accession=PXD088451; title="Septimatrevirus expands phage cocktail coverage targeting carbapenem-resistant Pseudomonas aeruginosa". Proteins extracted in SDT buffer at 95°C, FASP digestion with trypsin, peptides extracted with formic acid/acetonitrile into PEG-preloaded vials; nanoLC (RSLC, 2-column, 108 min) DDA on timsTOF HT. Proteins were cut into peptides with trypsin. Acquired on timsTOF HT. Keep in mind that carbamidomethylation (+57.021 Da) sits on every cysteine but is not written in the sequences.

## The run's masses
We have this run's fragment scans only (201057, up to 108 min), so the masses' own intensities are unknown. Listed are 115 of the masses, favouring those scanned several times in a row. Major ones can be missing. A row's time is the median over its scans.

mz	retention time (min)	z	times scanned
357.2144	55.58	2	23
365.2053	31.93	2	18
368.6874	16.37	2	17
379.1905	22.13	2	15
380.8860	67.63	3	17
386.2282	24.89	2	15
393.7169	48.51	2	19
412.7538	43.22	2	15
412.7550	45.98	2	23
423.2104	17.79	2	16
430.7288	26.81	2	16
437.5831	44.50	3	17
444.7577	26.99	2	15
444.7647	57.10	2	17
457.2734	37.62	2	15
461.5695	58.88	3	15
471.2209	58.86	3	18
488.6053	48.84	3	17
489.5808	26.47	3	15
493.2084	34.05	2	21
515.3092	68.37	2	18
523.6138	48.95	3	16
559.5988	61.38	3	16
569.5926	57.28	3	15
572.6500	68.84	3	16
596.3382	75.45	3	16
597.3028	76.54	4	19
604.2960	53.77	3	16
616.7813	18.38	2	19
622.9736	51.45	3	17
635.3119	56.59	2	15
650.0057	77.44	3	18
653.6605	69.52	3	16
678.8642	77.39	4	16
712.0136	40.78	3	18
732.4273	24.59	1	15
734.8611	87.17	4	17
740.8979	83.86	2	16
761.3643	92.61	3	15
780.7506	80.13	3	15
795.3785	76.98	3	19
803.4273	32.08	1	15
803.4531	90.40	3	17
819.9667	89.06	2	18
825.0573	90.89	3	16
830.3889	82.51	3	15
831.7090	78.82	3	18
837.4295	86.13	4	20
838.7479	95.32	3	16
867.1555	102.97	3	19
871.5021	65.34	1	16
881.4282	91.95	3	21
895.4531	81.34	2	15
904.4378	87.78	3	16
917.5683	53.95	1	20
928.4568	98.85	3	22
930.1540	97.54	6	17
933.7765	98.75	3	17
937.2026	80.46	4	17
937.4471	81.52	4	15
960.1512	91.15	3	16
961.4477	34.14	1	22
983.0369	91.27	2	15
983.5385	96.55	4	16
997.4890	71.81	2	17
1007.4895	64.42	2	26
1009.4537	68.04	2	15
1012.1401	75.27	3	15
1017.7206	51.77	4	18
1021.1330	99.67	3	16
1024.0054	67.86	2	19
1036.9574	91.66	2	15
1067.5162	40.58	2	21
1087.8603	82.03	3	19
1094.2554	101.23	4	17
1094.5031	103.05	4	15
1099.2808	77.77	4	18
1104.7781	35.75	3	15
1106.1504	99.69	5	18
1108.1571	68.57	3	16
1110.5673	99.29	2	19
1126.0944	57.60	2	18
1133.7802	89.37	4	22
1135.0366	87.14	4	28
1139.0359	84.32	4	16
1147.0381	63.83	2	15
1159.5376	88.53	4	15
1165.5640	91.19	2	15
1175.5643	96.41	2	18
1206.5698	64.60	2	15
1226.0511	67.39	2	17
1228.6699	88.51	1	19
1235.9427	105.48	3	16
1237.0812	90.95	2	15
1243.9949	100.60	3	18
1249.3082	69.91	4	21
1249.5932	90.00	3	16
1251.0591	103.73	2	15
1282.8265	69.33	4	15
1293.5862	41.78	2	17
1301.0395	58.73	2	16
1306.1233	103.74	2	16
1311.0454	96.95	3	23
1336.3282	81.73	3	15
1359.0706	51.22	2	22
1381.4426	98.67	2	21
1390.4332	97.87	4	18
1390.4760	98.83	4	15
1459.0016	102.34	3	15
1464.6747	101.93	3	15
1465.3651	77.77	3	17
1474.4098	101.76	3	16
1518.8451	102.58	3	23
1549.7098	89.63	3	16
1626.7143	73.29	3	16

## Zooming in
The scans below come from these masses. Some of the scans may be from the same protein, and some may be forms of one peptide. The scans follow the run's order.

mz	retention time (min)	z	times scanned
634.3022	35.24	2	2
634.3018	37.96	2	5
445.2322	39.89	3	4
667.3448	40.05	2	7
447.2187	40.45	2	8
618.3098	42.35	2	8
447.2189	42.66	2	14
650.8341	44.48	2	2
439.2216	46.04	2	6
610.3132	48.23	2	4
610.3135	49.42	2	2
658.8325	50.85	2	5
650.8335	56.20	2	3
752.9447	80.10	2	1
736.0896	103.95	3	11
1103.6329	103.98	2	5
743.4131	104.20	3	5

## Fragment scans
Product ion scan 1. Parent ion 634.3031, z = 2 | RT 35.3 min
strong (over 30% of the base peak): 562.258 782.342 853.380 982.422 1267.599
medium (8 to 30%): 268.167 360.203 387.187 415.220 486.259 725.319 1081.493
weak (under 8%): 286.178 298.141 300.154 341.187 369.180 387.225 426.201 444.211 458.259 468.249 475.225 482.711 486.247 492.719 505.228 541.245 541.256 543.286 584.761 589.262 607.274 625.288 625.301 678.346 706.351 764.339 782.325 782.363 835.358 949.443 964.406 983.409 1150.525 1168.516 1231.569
Possible sequences: {"VSVEAGYSDQGR": "confident"}
From: Phage protein (A0A6M4B7D8, Pseudomonas phage Epa15)
Explained peaks: 782.342 y7, 853.380 y8, 982.422 y9, 562.258 y5, 1267.599 parent, 725.319 y6, 486.259 b5, 387.187 internal SVEA, 268.167 b3-H2O, 1081.493 y10, 360.203 y3, 415.220 b4, 1168.516 y11, 468.249 b5-H2O, 475.225 y4, 584.761 y11 2+, 541.245 y10 2+, 835.358 y8-H2O, 300.154 internal VEA, 458.259 a5, 286.178 b3, 964.406 y9-H2O, 625.288 parent-H2O 2+, 543.286 b6, 1150.525 y11-H2O, 387.225 a4, 678.346 a7, 706.351 b7, 482.711 y9-H2O 2+, 764.339 y7-H2O

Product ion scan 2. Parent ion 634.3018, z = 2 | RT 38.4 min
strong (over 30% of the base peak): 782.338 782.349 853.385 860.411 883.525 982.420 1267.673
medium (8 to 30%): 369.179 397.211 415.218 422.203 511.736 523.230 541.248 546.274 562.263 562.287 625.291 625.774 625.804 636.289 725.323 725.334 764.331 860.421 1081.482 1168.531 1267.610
The same precursor as scan 1, but 3 min later. The peaks in common include that scan's y5, y6, y7, y8, y9, y10, y10 2+ and y11.
Possible sequences: {"VSVEAGYSDQGR": "confident"}
From: Phage protein (A0A6M4B7D8, Pseudomonas phage Epa15)
Explained peaks: 853.385 y8, 782.338 y7, 982.420 y9, 562.263 y5, 415.218 b4, 725.323 y6, 1168.531 y11, 625.774 parent-NH3 2+, 625.291 parent-H2O 2+, 541.248 y10 2+, 764.331 y7-H2O, 1081.482 y10, 397.211 b4-H2O

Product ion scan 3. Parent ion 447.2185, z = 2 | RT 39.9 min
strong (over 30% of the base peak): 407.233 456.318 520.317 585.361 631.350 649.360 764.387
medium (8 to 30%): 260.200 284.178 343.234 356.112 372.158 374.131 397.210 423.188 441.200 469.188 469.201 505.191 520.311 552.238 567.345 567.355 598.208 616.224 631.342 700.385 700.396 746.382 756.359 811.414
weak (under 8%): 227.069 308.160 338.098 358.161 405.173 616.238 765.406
Possible sequences: {"EDELM[Oxidation]IK": "confident"}
From: Phage protein (A0A6M4B7D8, Pseudomonas phage Epa15)
Explained peaks: 520.317 y4, 649.360 y5, 407.233 y3, 764.387 y6, 631.350 y5-H2O, 585.361 y5-CH4SO, 456.318 y4-CH4SO, 343.234 y3-CH4SO, 356.112 b3-H2O, 700.385 y6-CH4SO, 746.382 y6-H2O, 260.200 y2, 616.224 b5-H2O, 358.161 internal DEL, 227.069 b2-H2O

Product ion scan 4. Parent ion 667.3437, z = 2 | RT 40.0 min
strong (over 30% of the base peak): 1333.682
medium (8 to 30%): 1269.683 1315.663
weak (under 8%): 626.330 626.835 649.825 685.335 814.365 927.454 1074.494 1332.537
Possible sequences: {"QVGREDELM[Oxidation]IK": "probable"}
From: Phage protein (A0A6M4B7D8, Pseudomonas phage Epa15)
Explained peaks: 1333.682 parent, 1074.494 b9, 814.365 b7, 685.335 b6, 927.454 b8

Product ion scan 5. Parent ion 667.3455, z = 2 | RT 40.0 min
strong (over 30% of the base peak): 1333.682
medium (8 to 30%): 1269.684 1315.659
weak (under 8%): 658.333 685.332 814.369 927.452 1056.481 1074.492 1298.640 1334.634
The same precursor as scan 4 and at about the same time. Recurring here: scan 4's b6, b7, b8 and b9.
Possible sequences: {"QVGREDELM[Oxidation]IK": "probable"}
From: Phage protein (A0A6M4B7D8, Pseudomonas phage Epa15)
Explained peaks: 1333.682 parent, 658.333 parent-H2O 2+, 1074.492 b9, 685.332 b6, 814.369 b7, 1056.481 b9-H2O, 927.452 b8

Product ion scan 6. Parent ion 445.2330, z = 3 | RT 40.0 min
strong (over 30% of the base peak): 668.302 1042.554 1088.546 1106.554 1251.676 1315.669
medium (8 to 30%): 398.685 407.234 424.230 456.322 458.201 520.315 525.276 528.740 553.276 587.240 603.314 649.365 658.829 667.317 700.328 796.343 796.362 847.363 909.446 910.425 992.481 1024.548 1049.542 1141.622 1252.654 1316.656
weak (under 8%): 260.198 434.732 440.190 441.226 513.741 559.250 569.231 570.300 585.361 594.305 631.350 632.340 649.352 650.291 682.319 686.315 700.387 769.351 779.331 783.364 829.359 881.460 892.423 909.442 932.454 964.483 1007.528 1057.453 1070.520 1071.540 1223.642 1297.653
Against scan 3, this peptide measures about 440.25 Da heavier. Shared peaks include scan 3's y2, y3, y4 and y5.
Possible sequences: {"QVGREDELM[Oxidation]IK": "confident"}
From: Phage protein (A0A6M4B7D8, Pseudomonas phage Epa15)
Explained peaks: 1106.554 y9, 1042.554 y9-CH4SO, 668.302 b6-NH3, 1088.546 y9-H2O, 553.276 b5-NH3, 603.314 y10 2+, 424.230 b4-NH3, 458.201 internal GRED, 520.315 y4, 407.234 y3, 398.685 b7-H2O 2+, 796.362 b7-H2O, 1141.622 y10-CH4SO, 528.740 b9-H2O 2+, 456.322 y4-CH4SO, 649.365 y5, 910.425 b8-NH3, 1049.542 y8, 525.276 y8 2+, 667.317 b6-H2O, 585.361 y5-CH4SO, 909.442 b8-H2O, 570.300 b5, 631.350 y5-H2O, 1057.453 b9-NH3, 260.198 y2, 594.305 y10-H2O 2+, 700.387 y6-CH4SO, 632.340 y5-NH3

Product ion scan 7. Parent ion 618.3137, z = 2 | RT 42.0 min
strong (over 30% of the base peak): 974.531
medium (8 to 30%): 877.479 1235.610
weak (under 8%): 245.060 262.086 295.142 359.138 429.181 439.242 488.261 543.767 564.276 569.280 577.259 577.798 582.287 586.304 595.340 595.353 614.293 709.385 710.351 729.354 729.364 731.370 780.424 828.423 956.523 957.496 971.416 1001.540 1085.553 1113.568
Possible sequences: {"NM[Oxidation]PPANTTFVK": "confident"}
From: Phage protein (A0A6M4B7D8, Pseudomonas phage Epa15)
Explained peaks: 974.531 y9, 877.479 y8, 1235.610 parent, 262.086 b2, 780.424 y7, 586.304 parent-CH4SO 2+, 439.242 y8 2+, 595.340 y5, 957.496 y9-NH3, 582.287 internal PPANTT, 709.385 y6, 359.138 b3, 295.142 b3-CH4SO, 245.060 b2-NH3, 956.523 y9-H2O

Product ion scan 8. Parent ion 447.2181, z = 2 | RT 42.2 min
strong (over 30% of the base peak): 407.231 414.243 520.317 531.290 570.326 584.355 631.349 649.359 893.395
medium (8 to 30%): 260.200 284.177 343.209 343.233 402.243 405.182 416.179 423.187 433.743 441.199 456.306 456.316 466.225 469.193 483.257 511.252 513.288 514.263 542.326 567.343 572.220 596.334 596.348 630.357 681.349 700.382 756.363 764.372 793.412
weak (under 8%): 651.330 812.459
Same precursor as scan 3, but 2 min later. Recurring here: that scan's y2, y3, y4, y5 and y6.
Possible sequences: {"EDELM[Oxidation]IK": "confident"}
From: Phage protein (A0A6M4B7D8, Pseudomonas phage Epa15)
Explained peaks: 407.231 y3, 520.317 y4, 649.359 y5, 631.349 y5-H2O, 469.193 b4-H2O, 456.316 y4-CH4SO, 343.233 y3-CH4SO, 764.372 y6, 260.200 y2

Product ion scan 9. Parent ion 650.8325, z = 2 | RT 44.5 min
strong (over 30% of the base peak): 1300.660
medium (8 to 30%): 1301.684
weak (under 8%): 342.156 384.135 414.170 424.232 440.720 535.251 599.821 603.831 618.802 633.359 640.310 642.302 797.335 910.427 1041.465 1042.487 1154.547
Possible sequences: {"[Gln->pyro-Glu]-QVGREDELMIK": "confident"}
From: Phage protein (A0A6M4B7D8, Pseudomonas phage Epa15)
Explained peaks: 1300.660 parent, 797.335 b7, 1041.465 b9, 910.427 b8, 1154.547 b10, 424.232 b4, 633.359 y5

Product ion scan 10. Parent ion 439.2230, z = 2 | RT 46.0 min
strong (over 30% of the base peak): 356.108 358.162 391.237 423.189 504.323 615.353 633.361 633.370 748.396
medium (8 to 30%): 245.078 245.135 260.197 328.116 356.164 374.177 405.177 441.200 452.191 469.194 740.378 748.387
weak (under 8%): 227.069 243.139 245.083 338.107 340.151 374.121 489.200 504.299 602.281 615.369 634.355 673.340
Relative to scan 8, the neutral mass is about 15.99 Da lighter. Recurring here: scan 8's y2. Shifted by that mass: scan 8's y3 to 391.237, y4 to 504.323, y5 to 633.361, y6 to 748.387.
Possible sequences: {"EDELMIK": "confident"}
From: Phage protein (A0A6M4B7D8, Pseudomonas phage Epa15)
Explained peaks: 391.237 y3, 504.323 y4, 615.353 y5-H2O, 633.361 y5, 356.108 b3-H2O, 358.162 internal DEL, 469.194 b4-H2O, 260.197 y2, 748.387 y6, 245.078 b2, 356.164 internal ELM-H2O, 374.177 internal ELM, 489.200 internal DELM, 340.151 internal DEL-H2O, 227.069 b2-H2O, 374.121 b3

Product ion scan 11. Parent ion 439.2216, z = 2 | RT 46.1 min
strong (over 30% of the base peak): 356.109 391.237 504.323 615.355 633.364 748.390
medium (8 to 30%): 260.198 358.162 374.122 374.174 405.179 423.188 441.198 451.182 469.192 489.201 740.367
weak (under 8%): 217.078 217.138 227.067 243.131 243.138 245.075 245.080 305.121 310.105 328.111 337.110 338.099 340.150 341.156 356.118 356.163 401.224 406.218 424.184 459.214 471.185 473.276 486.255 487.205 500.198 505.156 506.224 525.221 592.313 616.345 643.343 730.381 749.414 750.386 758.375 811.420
Same precursor as scan 10 and at about the same time. The peaks in common include that scan's b2, b3, y2, y3, y4, y5 and y6.
Possible sequences: {"EDELMIK": "confident"}
From: Phage protein (A0A6M4B7D8, Pseudomonas phage Epa15)
Explained peaks: 391.237 y3, 504.323 y4, 633.364 y5, 748.390 y6, 356.109 b3-H2O, 615.355 y5-H2O, 260.198 y2, 469.192 b4-H2O, 358.162 internal DEL, 374.122 b3, 489.201 internal DELM, 374.174 internal ELM, 616.345 y5-NH3, 487.205 b4, 227.067 b2-H2O, 245.075 b2, 730.381 y6-H2O, 356.163 internal ELM-H2O, 217.078 a2, 340.150 internal DEL-H2O

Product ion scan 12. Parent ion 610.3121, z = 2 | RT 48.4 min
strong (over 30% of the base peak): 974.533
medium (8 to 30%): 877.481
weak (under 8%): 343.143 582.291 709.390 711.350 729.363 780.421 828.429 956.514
Against scan 7, the neutral mass is about 16.00 Da lighter. Shared peaks include scan 7's y6, y7, y8 and y9. Shifted by that mass: scan 7's b3 to 343.143.
Possible sequences: {"NMPPANTTFVK": "probable"}
From: Phage protein (A0A6M4B7D8, Pseudomonas phage Epa15)
Explained peaks: 974.533 y9, 877.481 y8, 780.421 y7, 709.390 y6, 343.143 b3, 956.514 y9-H2O, 582.291 internal PPANTT

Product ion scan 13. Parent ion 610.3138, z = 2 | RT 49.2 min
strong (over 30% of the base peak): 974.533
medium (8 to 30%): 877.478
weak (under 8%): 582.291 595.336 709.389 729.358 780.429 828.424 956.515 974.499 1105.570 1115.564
Same precursor as scan 12. The peaks in common include scan 12's y6, y7, y8 and y9.
Possible sequences: {"NMPPANTTFVK": "confident"}
From: Phage protein (A0A6M4B7D8, Pseudomonas phage Epa15)
Explained peaks: 974.533 y9, 877.478 y8, 1105.570 y10, 780.429 y7, 582.291 internal PPANTT, 709.389 y6, 956.515 y9-H2O

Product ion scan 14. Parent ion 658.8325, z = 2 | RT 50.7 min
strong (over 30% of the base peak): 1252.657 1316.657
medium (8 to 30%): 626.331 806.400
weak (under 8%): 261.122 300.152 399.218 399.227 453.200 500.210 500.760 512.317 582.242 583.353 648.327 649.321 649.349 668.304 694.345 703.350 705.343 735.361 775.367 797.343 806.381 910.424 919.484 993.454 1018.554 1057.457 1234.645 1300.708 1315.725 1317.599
Compared with scan 9, the neutral mass is about 16.00 Da heavier. Recurring here: that scan's b7 and b8. Moved by the same mass: scan 9's b9 to 1057.457, y5 to 649.349.
Possible sequences: {"[Gln->pyro-Glu]-QVGREDELM[Oxidation]IK": "probable"}
From: Phage protein (A0A6M4B7D8, Pseudomonas phage Epa15)
Explained peaks: 668.304 b6, 649.349 y5, 797.343 b7, 1057.457 b9, 910.424 b8, 993.454 b9-CH4SO
Looks chimeric with: VAEVIASGDLTSR (2+, m/z 659.36): 300.152 b3, 648.327 y6, 735.361 y7, 806.400 y8, 919.484 y9, 1018.554 y10

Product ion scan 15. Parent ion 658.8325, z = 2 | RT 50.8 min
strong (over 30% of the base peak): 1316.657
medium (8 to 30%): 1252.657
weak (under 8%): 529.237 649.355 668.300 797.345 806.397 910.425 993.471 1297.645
Same precursor as scan 14 and at about the same time. Recurring here: that scan's b6, b7, b8 and y5.
Possible sequences: {"[Gln->pyro-Glu]-QVGREDELM[Oxidation]IK": "probable"}
From: Phage protein (A0A6M4B7D8, Pseudomonas phage Epa15)
Explained peaks: 1316.657 parent, 797.345 b7, 910.425 b8, 668.300 b6, 993.471 b9-CH4SO, 649.355 y5, 529.237 b9 2+

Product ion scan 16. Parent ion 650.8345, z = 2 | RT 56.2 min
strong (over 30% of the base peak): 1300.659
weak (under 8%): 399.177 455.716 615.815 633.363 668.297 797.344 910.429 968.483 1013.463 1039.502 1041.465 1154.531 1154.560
Same precursor as scan 9, but 12 min later. A modification may sit on another residue here, which would move the fragments between the two sites. Shared peaks include that scan's b7, b8, b9, b10 and y5.
Possible sequences: {"Q[Ammonia-loss]VGREDELMIK": "likely"}
From: Phage protein (A0A6M4B7D8, Pseudomonas phage Epa15), if the peptide is right
Explained peaks: 1300.659 parent, 1041.465 b9, 910.429 b8, 797.344 b7, 668.297 b6, 1154.560 b10, 633.363 y5, 455.716 b8 2+, 399.177 b7 2+

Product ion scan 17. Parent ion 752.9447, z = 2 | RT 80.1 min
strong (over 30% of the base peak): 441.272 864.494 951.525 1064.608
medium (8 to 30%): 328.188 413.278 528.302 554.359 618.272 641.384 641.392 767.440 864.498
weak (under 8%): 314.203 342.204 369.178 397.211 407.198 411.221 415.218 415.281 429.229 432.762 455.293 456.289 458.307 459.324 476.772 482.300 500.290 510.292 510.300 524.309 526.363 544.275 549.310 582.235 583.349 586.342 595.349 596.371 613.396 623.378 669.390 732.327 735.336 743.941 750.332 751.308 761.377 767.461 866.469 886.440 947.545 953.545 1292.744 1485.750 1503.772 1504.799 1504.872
Possible sequences: {"IVDIISPPPDIGIR": "confident"}
From: Phage protein (A0A6M4B7D8, Pseudomonas phage Epa15)
Explained peaks: 864.494 y8, 951.525 y9, 441.272 b4, 1064.608 y10, 328.188 b3, 413.278 a4, 554.359 b5, 641.384 b6, 767.440 y7, 458.307 y4, 623.378 b6-H2O, 526.363 a5, 743.941 parent-H2O 2+, 1504.872 parent, 342.204 internal DII, 613.396 a6

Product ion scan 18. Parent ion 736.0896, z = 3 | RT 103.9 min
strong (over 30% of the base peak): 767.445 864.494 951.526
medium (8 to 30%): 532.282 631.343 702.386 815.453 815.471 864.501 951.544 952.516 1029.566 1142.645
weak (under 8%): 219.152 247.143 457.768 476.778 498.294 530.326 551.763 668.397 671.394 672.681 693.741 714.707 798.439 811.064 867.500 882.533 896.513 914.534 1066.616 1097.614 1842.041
Compared with scan 17, the neutral mass is about 701.37 Da heavier. Recurring here: that scan's y7, y8 and y9. Moved by the same mass: that scan's b3 to 1029.566 (b10 here), b4 to 1142.645 (b11 here).
Possible sequences: {"VFVGEVAIVDIISPPPDIGIR": "confident"}
From: Phage protein (A0A6M4B7D8, Pseudomonas phage Epa15)
Explained peaks: 864.494 y8, 951.526 y9, 767.445 y7, 1142.645 b11, 1029.566 b10, 702.386 b7, 815.471 b8, 532.282 b5, 631.343 b6, 247.143 b2, 914.534 b9, 896.513 b9-H2O, 219.152 a2

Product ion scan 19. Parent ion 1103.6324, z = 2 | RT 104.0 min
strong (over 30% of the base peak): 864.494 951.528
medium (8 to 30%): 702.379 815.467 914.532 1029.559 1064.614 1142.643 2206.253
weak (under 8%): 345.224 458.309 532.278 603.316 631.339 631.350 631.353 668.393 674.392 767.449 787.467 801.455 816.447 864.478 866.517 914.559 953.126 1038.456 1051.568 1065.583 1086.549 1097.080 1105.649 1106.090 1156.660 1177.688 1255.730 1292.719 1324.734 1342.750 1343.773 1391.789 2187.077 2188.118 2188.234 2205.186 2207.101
Same neutral mass as scan 18, in a different charge state and at about the same time. Recurring here: that scan's b7, b8, b9, b10, b11, y7, y8 and y9.
Possible sequences: {"VFVGEVAIVDIISPPPDIGIR": "confident"}
From: Phage protein (A0A6M4B7D8, Pseudomonas phage Epa15)
Explained peaks: 864.494 y8, 951.528 y9, 2206.253 parent, 702.379 b7, 1064.614 y10, 815.467 b8, 1142.643 b11, 914.532 b9, 1029.559 b10, 1255.730 b12, 767.449 y7, 1342.750 b13, 1177.688 y11, 787.467 a8, 532.278 b5, 1292.719 y12, 458.309 y4, 1391.789 y13, 631.350 b6, 345.224 y3, 1324.734 b13-H2O

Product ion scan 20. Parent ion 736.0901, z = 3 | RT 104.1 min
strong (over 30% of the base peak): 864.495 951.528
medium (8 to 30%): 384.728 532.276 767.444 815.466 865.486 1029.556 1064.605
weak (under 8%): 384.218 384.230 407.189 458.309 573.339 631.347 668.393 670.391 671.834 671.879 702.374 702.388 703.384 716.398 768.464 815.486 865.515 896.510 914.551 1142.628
Same precursor as scan 18 and at about the same time. Shared peaks include that scan's b7, b8, b9, b10, b11, y7, y8 and y9.
Possible sequences: {"VFVGEVAIVDIISPPPDIGIR": "confident"}
From: Phage protein (A0A6M4B7D8, Pseudomonas phage Epa15)
Explained peaks: 864.495 y8, 951.528 y9, 767.444 y7, 815.466 b8, 532.276 b5, 1064.605 y10, 1029.556 b10, 631.347 b6, 702.388 b7, 458.309 y4, 914.551 b9, 1142.628 b11, 670.391 y6, 896.510 b9-H2O, 573.339 y5, 384.230 y7 2+

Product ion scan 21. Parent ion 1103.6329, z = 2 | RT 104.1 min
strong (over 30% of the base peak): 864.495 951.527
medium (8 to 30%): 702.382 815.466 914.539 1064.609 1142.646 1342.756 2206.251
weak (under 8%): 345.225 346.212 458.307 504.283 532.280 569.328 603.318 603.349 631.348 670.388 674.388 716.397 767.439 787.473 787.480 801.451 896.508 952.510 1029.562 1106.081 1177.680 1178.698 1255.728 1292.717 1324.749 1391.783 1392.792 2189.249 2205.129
The same precursor as scan 19 and at about the same time. The peaks in common include scan 19's y4, y7, y8, y9, y10, y11, y12 and y13.
Possible sequences: {"VFVGEVAIVDIISPPPDIGIR": "confident"}
From: Phage protein (A0A6M4B7D8, Pseudomonas phage Epa15)
Explained peaks: 864.495 y8, 951.527 y9, 2206.251 parent, 815.466 b8, 1142.646 b11, 914.539 b9, 1064.609 y10, 702.382 b7, 1342.756 b13, 1029.562 b10, 631.348 b6, 1292.717 y12, 1255.728 b12, 767.439 y7, 345.225 y3, 458.307 y4, 532.280 b5, 1324.749 b13-H2O, 1177.680 y11, 670.388 y6, 674.388 a7, 1392.792 y13 M+1, 1391.783 y13, 603.349 a6, 346.212 b3, 504.283 a5, 787.473 a8

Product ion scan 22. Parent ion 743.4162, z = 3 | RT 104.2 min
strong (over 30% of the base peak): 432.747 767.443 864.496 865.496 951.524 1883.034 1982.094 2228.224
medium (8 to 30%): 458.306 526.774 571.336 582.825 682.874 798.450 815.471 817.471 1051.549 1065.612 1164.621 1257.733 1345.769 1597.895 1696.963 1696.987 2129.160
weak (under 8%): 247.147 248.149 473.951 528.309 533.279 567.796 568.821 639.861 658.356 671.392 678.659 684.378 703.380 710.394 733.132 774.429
Against scan 21, the neutral mass is about 21.98 Da heavier. Shared peaks include scan 21's b8, y4, y7, y8 and y9. Shifted by that mass: that scan's b10 to 1051.549, b11 to 1164.621.
Possible sequences: {"VFVGEVAIVDIISPPPDIGIR with a sodium ion in place of a proton (+21.982 Da); the site is not settled": "probable"}
From: Phage protein (A0A6M4B7D8, Pseudomonas phage Epa15)
Explained peaks: 1883.034 y18, 1982.094 y19, 951.524 y9, 864.496 y8, 2228.224 parent, 767.443 y7, 432.747 y8 2+, 1597.895 y15, 2129.160 y20, 458.306 y4, 1696.963 y16, 1164.621 b11, 815.471 b8, 1051.549 b10, 710.394 y20 3+, 247.147 b2, 684.378 b7-H2O

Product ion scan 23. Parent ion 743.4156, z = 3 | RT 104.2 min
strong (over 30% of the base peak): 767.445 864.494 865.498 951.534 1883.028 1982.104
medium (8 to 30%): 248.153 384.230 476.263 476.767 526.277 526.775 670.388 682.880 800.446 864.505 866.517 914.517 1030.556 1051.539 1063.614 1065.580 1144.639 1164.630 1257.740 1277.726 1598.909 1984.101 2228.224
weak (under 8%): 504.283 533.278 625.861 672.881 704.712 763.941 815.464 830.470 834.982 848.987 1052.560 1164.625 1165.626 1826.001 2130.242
Same precursor as scan 22 and at about the same time. Shared peaks include scan 22's b8, b10, b11, y7, y8, y9, y18 and y19.
Possible sequences: {"VFVGEVAIVDIISPPPDIGIR plus a sodium ion in place of a proton (+21.982 Da), site not determined": "probable"}
From: Phage protein (A0A6M4B7D8, Pseudomonas phage Epa15)
Explained peaks: 1883.028 y18, 1982.104 y19, 864.494 y8, 767.445 y7, 951.534 y9, 2228.224 parent, 1164.630 b11, 670.388 y6, 1277.726 b12, 384.230 y7 2+, 1051.539 b10, 914.517 b9, 476.263 y9 2+, 1165.626 b11 M+1, 1826.001 y17, 763.941 y14 2+, 848.987 y16 2+, 815.464 b8

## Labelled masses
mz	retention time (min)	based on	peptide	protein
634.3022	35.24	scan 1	VSVEAGYSDQGR	Phage protein (A0A6M4B7D8)
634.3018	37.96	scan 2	VSVEAGYSDQGR	Phage protein (A0A6M4B7D8)
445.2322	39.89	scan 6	QVGREDELM[Oxidation]IK	Phage protein (A0A6M4B7D8)
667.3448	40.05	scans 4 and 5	QVGREDELM[Oxidation]IK	Phage protein (A0A6M4B7D8)
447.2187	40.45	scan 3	EDELM[Oxidation]IK	Phage protein (A0A6M4B7D8)
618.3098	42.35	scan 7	NM[Oxidation]PPANTTFVK	Phage protein (A0A6M4B7D8)
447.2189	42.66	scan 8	EDELM[Oxidation]IK	Phage protein (A0A6M4B7D8)
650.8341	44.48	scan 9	[Gln->pyro-Glu]-QVGREDELMIK	Phage protein (A0A6M4B7D8)
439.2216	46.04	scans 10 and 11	EDELMIK	Phage protein (A0A6M4B7D8)
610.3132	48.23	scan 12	NMPPANTTFVK	Phage protein (A0A6M4B7D8)
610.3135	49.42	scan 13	NMPPANTTFVK	Phage protein (A0A6M4B7D8)
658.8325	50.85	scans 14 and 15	[Gln->pyro-Glu]-QVGREDELM[Oxidation]IK	Phage protein (A0A6M4B7D8)
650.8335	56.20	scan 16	Q[Ammonia-loss]VGREDELMIK (uncertain)	Phage protein (A0A6M4B7D8), if the peptide is right
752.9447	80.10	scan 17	IVDIISPPPDIGIR	Phage protein (A0A6M4B7D8)
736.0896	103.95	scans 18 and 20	VFVGEVAIVDIISPPPDIGIR	Phage protein (A0A6M4B7D8)
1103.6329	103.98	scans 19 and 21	VFVGEVAIVDIISPPPDIGIR	Phage protein (A0A6M4B7D8)
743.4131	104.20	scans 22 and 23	VFVGEVAIVDIISPPPDIGIR with a sodium ion in place of a proton (+21.982 Da); the site is not settled	Phage protein (A0A6M4B7D8)

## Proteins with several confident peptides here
- Scans 1, 2, 3, 4, 5, 6, 7, 8, 9, 10, 11, 12, 13, 14, 15, 17, 18, 19, 20, 21, 22 and 23: 6 peptides of Phage protein (A0A6M4B7D8, Pseudomonas phage Epa15). These scans cover residues 68-90, 96-116 and 132-142 of its 287 residues. Scan 16 may belong here too.